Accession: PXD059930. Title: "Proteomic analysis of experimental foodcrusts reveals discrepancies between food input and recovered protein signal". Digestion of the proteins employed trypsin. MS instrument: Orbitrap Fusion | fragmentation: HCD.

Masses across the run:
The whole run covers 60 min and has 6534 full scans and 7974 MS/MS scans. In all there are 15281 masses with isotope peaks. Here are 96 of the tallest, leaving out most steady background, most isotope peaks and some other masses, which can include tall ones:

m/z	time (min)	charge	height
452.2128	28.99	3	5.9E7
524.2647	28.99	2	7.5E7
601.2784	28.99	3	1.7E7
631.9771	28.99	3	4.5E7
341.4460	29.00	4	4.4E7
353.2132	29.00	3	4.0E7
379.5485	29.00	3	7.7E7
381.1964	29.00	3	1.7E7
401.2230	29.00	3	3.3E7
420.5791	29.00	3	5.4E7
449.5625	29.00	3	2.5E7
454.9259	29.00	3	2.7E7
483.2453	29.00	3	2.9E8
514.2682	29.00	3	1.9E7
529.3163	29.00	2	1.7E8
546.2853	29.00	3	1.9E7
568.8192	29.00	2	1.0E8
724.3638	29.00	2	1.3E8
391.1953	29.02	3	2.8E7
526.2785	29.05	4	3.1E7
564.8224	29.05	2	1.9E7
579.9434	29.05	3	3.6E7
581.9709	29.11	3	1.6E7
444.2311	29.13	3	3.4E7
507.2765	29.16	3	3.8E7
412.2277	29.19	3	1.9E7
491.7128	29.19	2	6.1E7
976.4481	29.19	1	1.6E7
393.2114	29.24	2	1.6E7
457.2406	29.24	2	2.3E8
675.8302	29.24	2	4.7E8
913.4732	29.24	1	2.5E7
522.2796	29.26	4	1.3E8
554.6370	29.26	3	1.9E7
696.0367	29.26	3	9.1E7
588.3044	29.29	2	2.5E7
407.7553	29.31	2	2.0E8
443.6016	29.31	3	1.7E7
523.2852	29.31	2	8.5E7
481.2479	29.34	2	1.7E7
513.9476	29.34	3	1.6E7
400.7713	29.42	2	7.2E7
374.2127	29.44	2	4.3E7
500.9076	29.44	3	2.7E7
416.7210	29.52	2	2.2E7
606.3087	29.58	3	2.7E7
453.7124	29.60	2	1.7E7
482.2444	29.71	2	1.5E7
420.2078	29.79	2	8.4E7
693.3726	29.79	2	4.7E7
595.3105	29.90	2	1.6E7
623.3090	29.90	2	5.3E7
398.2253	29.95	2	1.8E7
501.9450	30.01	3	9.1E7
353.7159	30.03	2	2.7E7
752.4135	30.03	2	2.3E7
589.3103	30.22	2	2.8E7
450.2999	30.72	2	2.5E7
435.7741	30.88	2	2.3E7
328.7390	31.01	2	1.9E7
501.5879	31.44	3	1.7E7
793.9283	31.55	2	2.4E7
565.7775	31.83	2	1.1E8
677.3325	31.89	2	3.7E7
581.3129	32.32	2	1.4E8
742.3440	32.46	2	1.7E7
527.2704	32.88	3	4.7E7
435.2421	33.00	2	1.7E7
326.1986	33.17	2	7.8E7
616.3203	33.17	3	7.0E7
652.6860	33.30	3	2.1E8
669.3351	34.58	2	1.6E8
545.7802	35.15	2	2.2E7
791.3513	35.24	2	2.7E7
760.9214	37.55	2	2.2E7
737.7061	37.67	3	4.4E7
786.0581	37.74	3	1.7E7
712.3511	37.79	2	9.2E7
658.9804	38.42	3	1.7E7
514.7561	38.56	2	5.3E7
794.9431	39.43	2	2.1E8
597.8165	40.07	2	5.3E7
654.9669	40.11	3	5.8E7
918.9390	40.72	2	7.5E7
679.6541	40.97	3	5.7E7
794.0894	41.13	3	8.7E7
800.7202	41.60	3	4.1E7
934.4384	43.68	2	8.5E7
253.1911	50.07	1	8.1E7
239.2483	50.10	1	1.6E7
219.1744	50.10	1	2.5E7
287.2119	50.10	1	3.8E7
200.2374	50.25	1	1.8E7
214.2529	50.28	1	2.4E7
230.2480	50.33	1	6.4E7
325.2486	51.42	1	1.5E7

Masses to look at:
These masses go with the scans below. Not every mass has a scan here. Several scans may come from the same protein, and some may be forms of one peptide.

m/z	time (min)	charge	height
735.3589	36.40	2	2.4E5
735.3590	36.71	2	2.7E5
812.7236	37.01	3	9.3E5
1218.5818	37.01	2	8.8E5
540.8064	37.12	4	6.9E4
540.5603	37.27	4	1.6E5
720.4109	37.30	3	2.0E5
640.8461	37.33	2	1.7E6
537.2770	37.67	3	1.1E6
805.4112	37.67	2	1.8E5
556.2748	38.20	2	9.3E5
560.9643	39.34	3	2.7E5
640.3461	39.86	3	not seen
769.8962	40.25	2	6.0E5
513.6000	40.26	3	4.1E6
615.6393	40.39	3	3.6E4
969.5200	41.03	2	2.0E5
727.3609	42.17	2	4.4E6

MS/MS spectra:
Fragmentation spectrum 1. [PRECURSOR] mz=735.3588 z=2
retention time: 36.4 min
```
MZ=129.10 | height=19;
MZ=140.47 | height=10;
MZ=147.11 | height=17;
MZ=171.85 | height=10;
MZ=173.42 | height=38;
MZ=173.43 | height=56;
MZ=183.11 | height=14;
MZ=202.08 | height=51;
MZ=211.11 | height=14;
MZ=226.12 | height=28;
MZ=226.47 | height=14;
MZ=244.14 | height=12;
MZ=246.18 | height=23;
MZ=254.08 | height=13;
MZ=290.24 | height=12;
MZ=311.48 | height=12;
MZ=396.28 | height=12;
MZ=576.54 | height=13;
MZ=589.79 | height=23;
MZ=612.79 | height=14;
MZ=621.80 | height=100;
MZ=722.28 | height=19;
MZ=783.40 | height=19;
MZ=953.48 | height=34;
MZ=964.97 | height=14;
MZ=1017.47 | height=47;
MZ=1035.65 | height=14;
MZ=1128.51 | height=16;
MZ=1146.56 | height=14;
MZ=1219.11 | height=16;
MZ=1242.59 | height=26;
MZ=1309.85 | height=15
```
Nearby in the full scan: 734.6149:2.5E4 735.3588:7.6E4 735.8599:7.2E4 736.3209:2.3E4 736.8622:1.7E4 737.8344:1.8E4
Interpretation: INPQSM(ox)FDFQVK, highly likely, 90%
Source protein: Alpha-1,4 glucan phosphorylase (pygma, B5DG55, Salmo salar)
Annotation: {"y1-H2O+": 129.10, "y1+": 147.11, "b2-NH3+": 211.11, "y2+": 246.18, "y10-CH4SO++": 589.79, "y10-H2O++": 612.79, "y10++": 621.80, "y6+": 783.40, "y8-CH4SO+": 953.48, "y8+": 1017.47, "y9-NH3+": 1128.51, "y10+": 1242.59}

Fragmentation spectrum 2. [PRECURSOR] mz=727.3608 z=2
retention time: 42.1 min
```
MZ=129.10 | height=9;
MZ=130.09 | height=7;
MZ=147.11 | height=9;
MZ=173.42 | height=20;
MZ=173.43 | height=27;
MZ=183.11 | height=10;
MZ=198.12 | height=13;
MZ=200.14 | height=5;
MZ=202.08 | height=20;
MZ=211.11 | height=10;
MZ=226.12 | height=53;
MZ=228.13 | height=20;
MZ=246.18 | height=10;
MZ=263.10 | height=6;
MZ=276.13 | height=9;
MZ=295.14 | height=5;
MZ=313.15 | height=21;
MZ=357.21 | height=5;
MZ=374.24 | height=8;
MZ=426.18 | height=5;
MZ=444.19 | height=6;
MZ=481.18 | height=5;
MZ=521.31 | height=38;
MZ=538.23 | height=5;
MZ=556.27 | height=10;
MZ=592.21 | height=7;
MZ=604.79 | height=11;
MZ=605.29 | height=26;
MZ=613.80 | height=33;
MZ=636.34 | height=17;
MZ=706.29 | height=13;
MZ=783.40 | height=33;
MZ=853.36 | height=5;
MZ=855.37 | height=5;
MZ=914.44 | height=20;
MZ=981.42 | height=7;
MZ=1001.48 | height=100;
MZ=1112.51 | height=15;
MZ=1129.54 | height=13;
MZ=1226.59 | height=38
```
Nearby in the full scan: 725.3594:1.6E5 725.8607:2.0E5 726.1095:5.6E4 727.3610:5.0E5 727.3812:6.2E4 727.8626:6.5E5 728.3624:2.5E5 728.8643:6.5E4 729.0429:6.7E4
Against scan 1, this peptide measures about 16.00 Da lighter. The peaks in common include that scan's y1+, y2+ and y6+. Moved by the same mass, divided by the ion's charge: scan 1's y8+ to 1001.48, y10+ to 1226.59, y10++ to 613.80.
Interpretation: INPQSMFDFQVK, almost certain, 99%
Source protein: Alpha-1,4 glucan phosphorylase (pygma, B5DG55, Salmo salar)
Annotation: {"y1-H2O+": 129.10, "y1-NH3+": 130.09, "y1+": 147.11, "internal PQ-CO": 198.12, "a2+": 200.14, "b2-NH3+": 211.11, "internal PQ": 226.12, "b2+": 228.13, "y2+": 246.18, "internal FD": 263.10, "internal FQ": 276.13, "internal PQS-H2O": 295.14, "internal PQS": 313.15, "y3-NH3+": 357.21, "y3+": 374.24, "internal PQSM": 444.19, "internal SMFD": 481.18, "y4+": 521.31, "internal FDFQ": 538.23, "y9-H2O++": 556.27, "y10-H2O++": 604.79, "y10-NH3++": 605.29, "y10++": 613.80, "y5+": 636.34, "internal PQSMFD": 706.29, "y6+": 783.40, "y7+": 914.44, "y8+": 1001.48, "y9-NH3+": 1112.51, "y9+": 1129.54, "y10+": 1226.59}

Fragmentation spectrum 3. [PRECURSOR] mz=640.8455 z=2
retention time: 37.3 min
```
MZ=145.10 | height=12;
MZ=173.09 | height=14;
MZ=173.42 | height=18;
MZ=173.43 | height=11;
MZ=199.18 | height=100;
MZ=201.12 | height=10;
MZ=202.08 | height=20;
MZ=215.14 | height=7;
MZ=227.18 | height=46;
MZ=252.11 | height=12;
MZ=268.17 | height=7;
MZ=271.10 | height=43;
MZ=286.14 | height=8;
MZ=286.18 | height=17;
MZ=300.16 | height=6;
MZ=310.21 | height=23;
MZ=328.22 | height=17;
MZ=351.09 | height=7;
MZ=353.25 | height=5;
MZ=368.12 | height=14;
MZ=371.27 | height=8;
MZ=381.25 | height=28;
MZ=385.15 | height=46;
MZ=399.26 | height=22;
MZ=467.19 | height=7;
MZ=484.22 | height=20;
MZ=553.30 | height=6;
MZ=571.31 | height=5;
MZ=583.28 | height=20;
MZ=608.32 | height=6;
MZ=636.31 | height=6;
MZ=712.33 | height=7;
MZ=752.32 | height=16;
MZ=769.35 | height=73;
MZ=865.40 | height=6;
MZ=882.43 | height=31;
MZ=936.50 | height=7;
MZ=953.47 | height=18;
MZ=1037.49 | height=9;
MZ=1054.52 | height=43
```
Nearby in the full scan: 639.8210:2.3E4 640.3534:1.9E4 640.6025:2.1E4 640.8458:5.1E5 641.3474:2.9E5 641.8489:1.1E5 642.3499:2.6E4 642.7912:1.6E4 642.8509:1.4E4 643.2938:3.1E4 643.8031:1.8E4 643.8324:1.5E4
Interpretation: LITAIGEVVNHD, almost certain, 99%
Source protein: Alpha-1,4 glucan phosphorylase (pygma, B5DG55, Salmo salar)
Annotation: {"internal TA-CO": 145.10, "internal TA": 173.09, "a2+": 199.18, "internal IT": 215.14, "b2+": 227.18, "internal NH": 252.11, "internal ITA-H2O": 268.17, "y2+": 271.10, "internal GEV": 286.14, "internal ITA": 286.18, "internal IGE": 300.16, "b3-H2O+": 310.21, "b3+": 328.22, "y3-NH3+": 368.12, "a4+": 371.27, "b4-H2O+": 381.25, "y3+": 385.15, "b4+": 399.26, "y4-NH3+": 467.19, "y4+": 484.22, "y5+": 583.28, "y6+": 712.33, "y7-NH3+": 752.32, "y7+": 769.35, "y8-NH3+": 865.40, "y8+": 882.43, "y9+": 953.47, "y10-NH3+": 1037.49, "y10+": 1054.52}

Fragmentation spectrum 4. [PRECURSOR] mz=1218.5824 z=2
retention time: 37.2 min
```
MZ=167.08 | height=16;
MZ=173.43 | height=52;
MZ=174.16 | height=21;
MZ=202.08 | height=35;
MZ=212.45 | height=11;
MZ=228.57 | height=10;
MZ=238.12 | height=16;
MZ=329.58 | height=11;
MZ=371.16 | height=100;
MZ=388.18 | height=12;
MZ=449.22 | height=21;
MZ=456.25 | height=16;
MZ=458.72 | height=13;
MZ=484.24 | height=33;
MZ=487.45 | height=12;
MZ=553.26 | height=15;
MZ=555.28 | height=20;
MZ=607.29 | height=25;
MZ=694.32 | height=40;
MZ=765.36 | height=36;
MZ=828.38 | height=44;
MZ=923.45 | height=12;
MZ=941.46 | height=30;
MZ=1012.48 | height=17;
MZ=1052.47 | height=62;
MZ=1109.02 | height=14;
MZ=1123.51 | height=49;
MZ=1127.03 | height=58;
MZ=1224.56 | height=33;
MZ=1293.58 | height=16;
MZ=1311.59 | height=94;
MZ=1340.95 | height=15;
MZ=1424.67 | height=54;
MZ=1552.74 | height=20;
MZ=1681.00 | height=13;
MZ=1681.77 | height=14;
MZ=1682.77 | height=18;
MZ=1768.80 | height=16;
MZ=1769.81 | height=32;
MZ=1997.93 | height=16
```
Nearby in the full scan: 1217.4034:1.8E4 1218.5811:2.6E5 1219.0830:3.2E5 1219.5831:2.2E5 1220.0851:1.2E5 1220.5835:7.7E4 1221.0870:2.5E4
Interpretation: AIPSADLSEQISTAGTEASGTGNMK, almost certain, 99%
Source protein: Alpha-1,4 glucan phosphorylase (pygma, B5DG55, Salmo salar)
Annotation: {"internal PSAD": 371.16, "y4+": 449.22, "internal PSADL": 484.24, "b6+": 555.28, "y6+": 607.29, "y7+": 694.32, "y8+": 765.36, "y11+": 1052.47, "y12+": 1123.51, "y13+": 1224.56, "y14-H2O+": 1293.58, "y14+": 1311.59, "y15+": 1424.67, "y16+": 1552.74, "y17+": 1681.77, "y17+ isotope": 1682.77, "y18+": 1768.80, "y18+ isotope": 1769.81}

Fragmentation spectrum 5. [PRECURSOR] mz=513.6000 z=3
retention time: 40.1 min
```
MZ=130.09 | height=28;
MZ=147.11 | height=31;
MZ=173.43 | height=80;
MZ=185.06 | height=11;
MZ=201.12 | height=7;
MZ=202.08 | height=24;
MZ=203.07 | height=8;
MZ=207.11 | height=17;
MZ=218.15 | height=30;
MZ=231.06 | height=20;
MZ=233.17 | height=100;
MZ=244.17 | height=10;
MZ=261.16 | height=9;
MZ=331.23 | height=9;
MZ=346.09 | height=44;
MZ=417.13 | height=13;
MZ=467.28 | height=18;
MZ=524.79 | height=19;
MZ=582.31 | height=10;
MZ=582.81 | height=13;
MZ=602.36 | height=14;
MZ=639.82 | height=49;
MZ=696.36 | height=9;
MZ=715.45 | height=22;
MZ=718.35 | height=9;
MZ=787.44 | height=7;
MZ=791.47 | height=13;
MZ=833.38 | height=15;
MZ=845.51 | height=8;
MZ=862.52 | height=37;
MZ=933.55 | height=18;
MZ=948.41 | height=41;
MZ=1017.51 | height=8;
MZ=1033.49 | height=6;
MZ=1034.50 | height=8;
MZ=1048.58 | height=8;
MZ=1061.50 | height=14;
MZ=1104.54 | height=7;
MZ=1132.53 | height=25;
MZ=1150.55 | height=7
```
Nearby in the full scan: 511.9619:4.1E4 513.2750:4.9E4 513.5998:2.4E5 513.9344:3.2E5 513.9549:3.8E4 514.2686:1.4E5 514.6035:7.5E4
Interpretation: FIDDDAFIRDIAK, almost certain, 99%
Source protein: Alpha-1,4 glucan phosphorylase (pygma, B5DG55, Salmo salar)
Annotation: {"y1-NH3+": 130.09, "y1+": 147.11, "y2-NH3+": 201.12, "internal DD-CO": 203.07, "y2+": 218.15, "internal DD": 231.06, "a2+": 233.17, "b2+": 261.16, "y3+": 331.23, "internal DDD": 346.09, "internal DDDA": 417.13, "y8++": 467.28, "y9++": 524.79, "y10++": 582.31, "y10++ isotope": 582.81, "y5+": 602.36, "y11++": 639.82, "y12++": 696.36, "y6+": 715.45, "y7+": 862.52, "y8+": 933.55, "y9+": 1048.58}

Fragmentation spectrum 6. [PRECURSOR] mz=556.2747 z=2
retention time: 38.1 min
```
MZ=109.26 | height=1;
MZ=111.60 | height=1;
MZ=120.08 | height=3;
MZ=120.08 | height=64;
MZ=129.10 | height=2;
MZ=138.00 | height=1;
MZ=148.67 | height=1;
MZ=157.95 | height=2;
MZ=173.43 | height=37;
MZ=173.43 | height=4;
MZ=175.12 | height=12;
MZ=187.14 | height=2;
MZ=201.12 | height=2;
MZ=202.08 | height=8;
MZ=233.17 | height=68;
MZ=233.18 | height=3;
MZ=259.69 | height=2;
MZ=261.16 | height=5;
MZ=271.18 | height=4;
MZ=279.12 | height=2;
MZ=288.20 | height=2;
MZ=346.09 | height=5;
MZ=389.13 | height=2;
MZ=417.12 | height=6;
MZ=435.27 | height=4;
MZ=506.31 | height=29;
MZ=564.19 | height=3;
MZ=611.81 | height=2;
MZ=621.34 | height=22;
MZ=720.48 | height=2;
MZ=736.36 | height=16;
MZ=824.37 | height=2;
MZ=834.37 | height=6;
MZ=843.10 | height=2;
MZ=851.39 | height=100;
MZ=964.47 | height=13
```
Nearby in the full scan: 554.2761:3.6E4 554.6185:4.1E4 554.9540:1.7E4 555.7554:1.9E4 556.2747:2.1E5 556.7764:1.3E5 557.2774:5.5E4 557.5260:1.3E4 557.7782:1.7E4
Against scan 5, this peptide measures about 427.24 Da lighter. Shared peaks include that scan's b2+. Moved by the same mass: that scan's y5+ to 175.12 (y1+ here), y6+ to 288.20 (y2+ here), y7+ to 435.27 (y3+ here), y8+ to 506.31 (y4+ here), y9+ to 621.34 (y5+ here).
Interpretation: FIDDDAFIR, almost certain, 99%
Source protein: Alpha-1,4 glucan phosphorylase (pygma, B5DG55, Salmo salar)
Annotation: {"immonium F": 120.08, "y1+": 175.12, "a2+": 233.17, "b2+": 261.16, "y2-NH3+": 271.18, "y2+": 288.20, "internal DDD": 346.09, "internal DDDA": 417.12, "y3+": 435.27, "y4+": 506.31, "y5+": 621.34, "y6+": 736.36, "y7-NH3+": 834.37, "y7+": 851.39, "y8+": 964.47}

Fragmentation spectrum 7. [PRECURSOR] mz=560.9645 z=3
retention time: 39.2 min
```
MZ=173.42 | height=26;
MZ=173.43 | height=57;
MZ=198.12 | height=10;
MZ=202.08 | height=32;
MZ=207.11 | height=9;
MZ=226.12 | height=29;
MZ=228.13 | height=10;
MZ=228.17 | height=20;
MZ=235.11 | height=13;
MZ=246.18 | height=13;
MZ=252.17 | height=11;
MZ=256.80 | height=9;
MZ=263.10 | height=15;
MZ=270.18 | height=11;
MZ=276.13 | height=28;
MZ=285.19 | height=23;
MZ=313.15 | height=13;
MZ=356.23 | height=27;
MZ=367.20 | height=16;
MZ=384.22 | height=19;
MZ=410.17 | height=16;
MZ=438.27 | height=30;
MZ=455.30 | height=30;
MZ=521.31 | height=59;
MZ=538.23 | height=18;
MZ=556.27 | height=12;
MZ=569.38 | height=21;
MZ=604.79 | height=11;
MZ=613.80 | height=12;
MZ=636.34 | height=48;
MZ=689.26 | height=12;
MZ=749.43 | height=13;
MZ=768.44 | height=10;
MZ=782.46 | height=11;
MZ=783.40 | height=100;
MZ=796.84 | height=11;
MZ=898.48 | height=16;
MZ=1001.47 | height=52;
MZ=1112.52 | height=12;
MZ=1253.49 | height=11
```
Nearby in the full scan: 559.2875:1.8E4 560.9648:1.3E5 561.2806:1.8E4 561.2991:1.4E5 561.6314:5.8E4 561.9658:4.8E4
Compared with scan 2, the neutral mass is about 227.16 Da heavier. Recurring here: that scan's y2+, y4+, y5+, y6+, y8+ and y10++. Moved by the same mass: scan 2's b2+ to 455.30 (b4+ here).
Interpretation: VKINPQSMFDFQVK, almost certain, 99%
Source protein: Alpha-1,4 glucan phosphorylase (pygma, B5DG55, Salmo salar)
Annotation: {"internal PQ-CO": 198.12, "internal PQ": 226.12, "internal IN": 228.13, "b2+": 228.17, "internal FD-CO": 235.11, "y2+": 246.18, "internal FD": 263.10, "internal FQ": 276.13, "internal PQS": 313.15, "y3-H2O+": 356.23, "b7++": 384.22, "internal FDF": 410.17, "b4-NH3+": 438.27, "b4+": 455.30, "y4+": 521.31, "internal FDFQ": 538.23, "y9-H2O++": 556.27, "y10-H2O++": 604.79, "y10++": 613.80, "y5+": 636.34, "b7-H2O+": 749.43, "y6+": 783.40, "b8+": 898.48, "y8+": 1001.47}

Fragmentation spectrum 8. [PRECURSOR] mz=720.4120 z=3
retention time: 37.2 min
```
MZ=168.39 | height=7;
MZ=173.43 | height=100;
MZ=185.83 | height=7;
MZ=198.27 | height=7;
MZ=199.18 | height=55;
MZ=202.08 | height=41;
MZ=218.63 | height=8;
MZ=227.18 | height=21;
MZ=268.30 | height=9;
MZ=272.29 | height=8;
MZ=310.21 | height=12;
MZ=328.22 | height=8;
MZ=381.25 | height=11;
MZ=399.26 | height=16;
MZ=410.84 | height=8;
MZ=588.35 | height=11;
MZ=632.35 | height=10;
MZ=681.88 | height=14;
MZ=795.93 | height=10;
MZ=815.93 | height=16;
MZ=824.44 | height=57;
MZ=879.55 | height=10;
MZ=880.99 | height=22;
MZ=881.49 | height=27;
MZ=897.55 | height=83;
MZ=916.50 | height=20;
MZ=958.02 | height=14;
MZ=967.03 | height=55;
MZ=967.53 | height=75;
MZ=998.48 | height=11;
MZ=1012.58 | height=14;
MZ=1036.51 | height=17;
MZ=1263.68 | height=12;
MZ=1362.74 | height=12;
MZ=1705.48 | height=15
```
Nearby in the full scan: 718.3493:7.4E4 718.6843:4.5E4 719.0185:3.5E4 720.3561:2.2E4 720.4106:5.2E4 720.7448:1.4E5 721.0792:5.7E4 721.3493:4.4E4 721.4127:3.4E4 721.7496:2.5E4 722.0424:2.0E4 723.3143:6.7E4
Compared with scan 3, this peptide measures about 878.54 Da heavier. The two peak together, so the shorter may have broken off the longer in the ion source. Shared peaks include that scan's b2+, b3+ and b4+. Moved by the same mass: scan 3's y3+ to 1263.68 (y11+ here), y4+ to 1362.74 (y12+ here).
Interpretation: LITAIGEVVNHDPVIGDRLK, almost certain, 99%
Source protein: Alpha-1,4 glucan phosphorylase (pygma, B5DG55, Salmo salar)
Annotation: {"a2+": 199.18, "b2+": 227.18, "b3-H2O+": 310.21, "b3+": 328.22, "b4-H2O+": 381.25, "b4+": 399.26, "y5+": 588.35, "y11++": 632.35, "y12++": 681.88, "y14++": 795.93, "y15-NH3++": 815.93, "y15++": 824.44, "y8-H2O+": 879.55, "y16++": 880.99, "y16++ isotope": 881.49, "y8+": 897.55, "y17++": 916.50, "y18-H2O++": 958.02, "y18++": 967.03, "y18++ isotope": 967.53, "y9+": 1012.58, "y11+": 1263.68, "y12+": 1362.74}

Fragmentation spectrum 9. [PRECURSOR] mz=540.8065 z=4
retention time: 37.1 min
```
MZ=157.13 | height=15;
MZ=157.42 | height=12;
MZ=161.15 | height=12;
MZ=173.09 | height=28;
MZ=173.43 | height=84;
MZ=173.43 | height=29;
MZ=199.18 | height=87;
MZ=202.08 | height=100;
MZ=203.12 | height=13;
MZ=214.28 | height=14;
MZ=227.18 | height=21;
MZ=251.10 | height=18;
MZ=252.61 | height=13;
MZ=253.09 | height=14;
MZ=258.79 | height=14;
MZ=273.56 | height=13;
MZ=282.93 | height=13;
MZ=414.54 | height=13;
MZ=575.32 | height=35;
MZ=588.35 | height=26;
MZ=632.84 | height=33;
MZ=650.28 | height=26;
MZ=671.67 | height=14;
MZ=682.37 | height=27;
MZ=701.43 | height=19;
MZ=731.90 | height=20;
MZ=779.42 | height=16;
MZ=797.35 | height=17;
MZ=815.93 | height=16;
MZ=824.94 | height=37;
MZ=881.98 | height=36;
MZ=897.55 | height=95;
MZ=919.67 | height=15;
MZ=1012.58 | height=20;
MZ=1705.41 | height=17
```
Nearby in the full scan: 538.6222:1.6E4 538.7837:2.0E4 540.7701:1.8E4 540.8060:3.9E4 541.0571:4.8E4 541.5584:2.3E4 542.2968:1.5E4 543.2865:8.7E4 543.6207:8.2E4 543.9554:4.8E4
Against scan 8, this peptide measures about 0.98 Da heavier. The peaks in common include scan 8's b2+, y5+, y8+ and y9+. Shifted by that mass, divided by the ion's charge: scan 8's y11++ to 632.84, y12++ to 682.37, y15++ to 824.94.
Interpretation: LITAIGEVVN(deam)HDPVIGDRLK, almost certain, 99%
Source protein: Alpha-1,4 glucan phosphorylase (pygma, B5DG55, Salmo salar)
Annotation: {"internal TA": 173.09, "a2+": 199.18, "b2+": 227.18, "internal N(deam)H": 253.09, "y10++": 575.32, "y5+": 588.35, "y11++": 632.84, "y12++": 682.37, "y6+": 701.43, "y13++": 731.90, "y15-H2O++": 815.93, "y15++": 824.94, "y8+": 897.55, "y9+": 1012.58}

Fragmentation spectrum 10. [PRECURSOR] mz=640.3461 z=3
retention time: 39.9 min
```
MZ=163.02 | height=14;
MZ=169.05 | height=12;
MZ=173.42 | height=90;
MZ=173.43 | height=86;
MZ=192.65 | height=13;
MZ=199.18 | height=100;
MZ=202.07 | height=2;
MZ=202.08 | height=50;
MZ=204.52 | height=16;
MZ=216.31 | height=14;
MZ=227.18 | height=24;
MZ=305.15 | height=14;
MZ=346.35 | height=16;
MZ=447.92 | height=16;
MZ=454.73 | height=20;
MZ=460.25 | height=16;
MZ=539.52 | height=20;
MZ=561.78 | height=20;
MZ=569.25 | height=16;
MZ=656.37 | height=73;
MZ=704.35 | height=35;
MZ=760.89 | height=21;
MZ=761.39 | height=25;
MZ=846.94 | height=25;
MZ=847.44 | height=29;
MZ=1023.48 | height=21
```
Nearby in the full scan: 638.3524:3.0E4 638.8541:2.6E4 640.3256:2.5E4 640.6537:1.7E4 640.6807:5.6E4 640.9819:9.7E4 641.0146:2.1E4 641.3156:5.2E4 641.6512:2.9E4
Compared with scan 9, this peptide measures about 241.18 Da lighter. The peaks in common include that scan's b2+. Moved by the same mass, divided by the ion's charge: that scan's y6+ to 460.25 (y4+ here), y8+ to 656.37 (y6+ here), y10++ to 454.73 (y8++ here), y12++ to 561.78 (y10++ here), y15++ to 704.35 (y13++ here).
Interpretation: LITAIGEVVN(deam)HDPVIGDR, highly likely, 90%
Source protein: Alpha-1,4 glucan phosphorylase (pygma, B5DG55, Salmo salar)
Annotation: {"a2+": 199.18, "b2+": 227.18, "y8++": 454.73, "y4+": 460.25, "y10++": 561.78, "y6+": 656.37, "y13++": 704.35, "y14++": 760.89, "y14++ isotope": 761.39, "y16++": 846.94, "y16++ isotope": 847.44, "y9+": 1023.48}

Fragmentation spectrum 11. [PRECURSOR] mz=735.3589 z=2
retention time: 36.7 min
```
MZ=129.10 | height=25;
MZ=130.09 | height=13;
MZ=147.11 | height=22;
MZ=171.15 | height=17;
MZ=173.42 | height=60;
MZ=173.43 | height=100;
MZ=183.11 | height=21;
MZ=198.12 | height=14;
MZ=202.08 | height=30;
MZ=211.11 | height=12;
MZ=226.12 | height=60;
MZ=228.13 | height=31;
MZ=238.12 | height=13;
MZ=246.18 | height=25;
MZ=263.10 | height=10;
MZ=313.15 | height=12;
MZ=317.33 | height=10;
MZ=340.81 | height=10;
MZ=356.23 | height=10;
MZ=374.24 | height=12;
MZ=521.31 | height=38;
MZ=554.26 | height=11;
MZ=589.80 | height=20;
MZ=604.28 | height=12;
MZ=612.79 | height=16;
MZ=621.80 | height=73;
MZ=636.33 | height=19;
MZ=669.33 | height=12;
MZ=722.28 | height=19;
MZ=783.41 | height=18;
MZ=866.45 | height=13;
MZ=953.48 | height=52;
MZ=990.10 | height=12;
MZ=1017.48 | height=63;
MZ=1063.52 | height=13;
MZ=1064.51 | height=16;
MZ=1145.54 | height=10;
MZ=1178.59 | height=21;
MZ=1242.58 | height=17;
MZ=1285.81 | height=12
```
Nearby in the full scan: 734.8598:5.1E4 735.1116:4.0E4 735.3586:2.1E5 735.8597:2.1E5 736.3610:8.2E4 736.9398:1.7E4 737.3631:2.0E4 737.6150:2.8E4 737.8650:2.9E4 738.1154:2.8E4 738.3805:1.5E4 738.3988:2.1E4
The same precursor as scan 1 and at about the same time. Shared peaks include that scan's y1+, y2+, y6+, y8+, y10+ and y10++.
Interpretation: INPQSM(ox)FDFQVK, almost certain, 99%
Source protein: Alpha-1,4 glucan phosphorylase (pygma, B5DG55, Salmo salar)
Annotation: {"y1-H2O+": 129.10, "y1-NH3+": 130.09, "y1+": 147.11, "b2-NH3+": 211.11, "b2+": 228.13, "y2+": 246.18, "internal PQS": 313.15, "y3-H2O+": 356.23, "y3+": 374.24, "y4+": 521.31, "y10-CH4SO++": 589.80, "y10-H2O++": 612.79, "y10++": 621.80, "y5+": 636.33, "internal PQSM(ox)FD": 722.28, "y6+": 783.41, "y8-CH4SO+": 953.48, "y8+": 1017.48, "y9+": 1145.54, "y10-CH4SO+": 1178.59, "y10+": 1242.58}

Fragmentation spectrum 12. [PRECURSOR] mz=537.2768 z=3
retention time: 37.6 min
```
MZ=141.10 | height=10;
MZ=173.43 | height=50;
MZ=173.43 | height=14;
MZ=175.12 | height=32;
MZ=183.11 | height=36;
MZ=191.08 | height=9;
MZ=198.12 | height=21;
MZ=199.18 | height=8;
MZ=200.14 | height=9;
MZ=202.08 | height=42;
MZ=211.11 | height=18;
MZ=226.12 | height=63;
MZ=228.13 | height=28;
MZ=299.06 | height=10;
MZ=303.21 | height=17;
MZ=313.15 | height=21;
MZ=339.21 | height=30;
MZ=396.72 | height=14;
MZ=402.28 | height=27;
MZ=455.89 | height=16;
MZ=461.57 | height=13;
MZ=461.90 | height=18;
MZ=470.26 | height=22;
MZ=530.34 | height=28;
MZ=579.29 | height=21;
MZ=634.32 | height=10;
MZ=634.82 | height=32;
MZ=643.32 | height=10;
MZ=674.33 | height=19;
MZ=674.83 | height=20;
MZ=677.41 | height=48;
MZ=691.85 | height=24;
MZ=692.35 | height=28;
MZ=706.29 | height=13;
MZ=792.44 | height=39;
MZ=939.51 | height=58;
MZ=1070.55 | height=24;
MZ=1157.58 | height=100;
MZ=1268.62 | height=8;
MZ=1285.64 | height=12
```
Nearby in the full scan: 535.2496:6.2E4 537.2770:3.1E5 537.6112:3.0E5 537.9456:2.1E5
Compared with scan 2, this peptide measures about 156.10 Da heavier. Shared peaks include scan 2's b2+. Moved by the same mass: scan 2's y1+ to 303.21 (y2+ here), y2+ to 402.28 (y3+ here), y3+ to 530.34 (y4+ here), y4+ to 677.41 (y5+ here), y5+ to 792.44 (y6+ here).
Interpretation: INPQSMFDFQVKR, almost certain, 99%
Source protein: Alpha-1,4 glucan phosphorylase (pygma, B5DG55, Salmo salar)
Annotation: {"y1+": 175.12, "internal PQ-CO": 198.12, "a2+": 200.14, "b2-NH3+": 211.11, "internal PQ": 226.12, "b2+": 228.13, "y2+": 303.21, "internal PQS": 313.15, "y5++": 339.21, "y6++": 396.72, "y3+": 402.28, "y11+++": 461.57, "y11+++ isotope": 461.90, "y7++": 470.26, "y4+": 530.34, "y9++": 579.29, "y10-H2O++": 634.32, "y10-NH3++": 634.82, "y10++": 643.32, "y5+": 677.41, "y11++": 691.85, "y11++ isotope": 692.35, "internal PQSMFD": 706.29, "y6+": 792.44, "y7+": 939.51, "y8+": 1070.55, "y9+": 1157.58, "y10-NH3+": 1268.62, "y10+": 1285.64}

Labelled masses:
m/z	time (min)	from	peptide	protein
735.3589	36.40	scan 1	INPQSM(ox)FDFQVK	pygma
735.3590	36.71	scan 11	INPQSM(ox)FDFQVK	pygma
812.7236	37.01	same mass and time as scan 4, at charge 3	AIPSADLSEQISTAGTEASGTGNMK	pygma
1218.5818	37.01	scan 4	AIPSADLSEQISTAGTEASGTGNMK	pygma
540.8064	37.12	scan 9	LITAIGEVVN(deam)HDPVIGDRLK	pygma
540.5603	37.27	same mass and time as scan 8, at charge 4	LITAIGEVVNHDPVIGDRLK	pygma
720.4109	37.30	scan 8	LITAIGEVVNHDPVIGDRLK	pygma
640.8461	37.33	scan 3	LITAIGEVVNHD	pygma
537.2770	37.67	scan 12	INPQSMFDFQVKR	pygma
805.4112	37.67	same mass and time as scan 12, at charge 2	INPQSMFDFQVKR	pygma
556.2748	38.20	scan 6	FIDDDAFIR	pygma
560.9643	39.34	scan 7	VKINPQSMFDFQVK	pygma
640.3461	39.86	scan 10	LITAIGEVVN(deam)HDPVIGDR	pygma
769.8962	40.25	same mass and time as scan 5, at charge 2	FIDDDAFIRDIAK	pygma
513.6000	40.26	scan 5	FIDDDAFIRDIAK	pygma
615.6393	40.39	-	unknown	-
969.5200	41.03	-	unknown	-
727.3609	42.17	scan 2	INPQSMFDFQVK	pygma

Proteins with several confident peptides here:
- Scans 1, 2, 3, 4, 5, 6, 7, 8, 9, 10, 11 and 12: 9 peptides of Alpha-1,4 glucan phosphorylase (pygma, B5DG55, Salmo salar). These scans cover residues 525-537, 556-570, 623-642 and 657-681 of its 844 residues.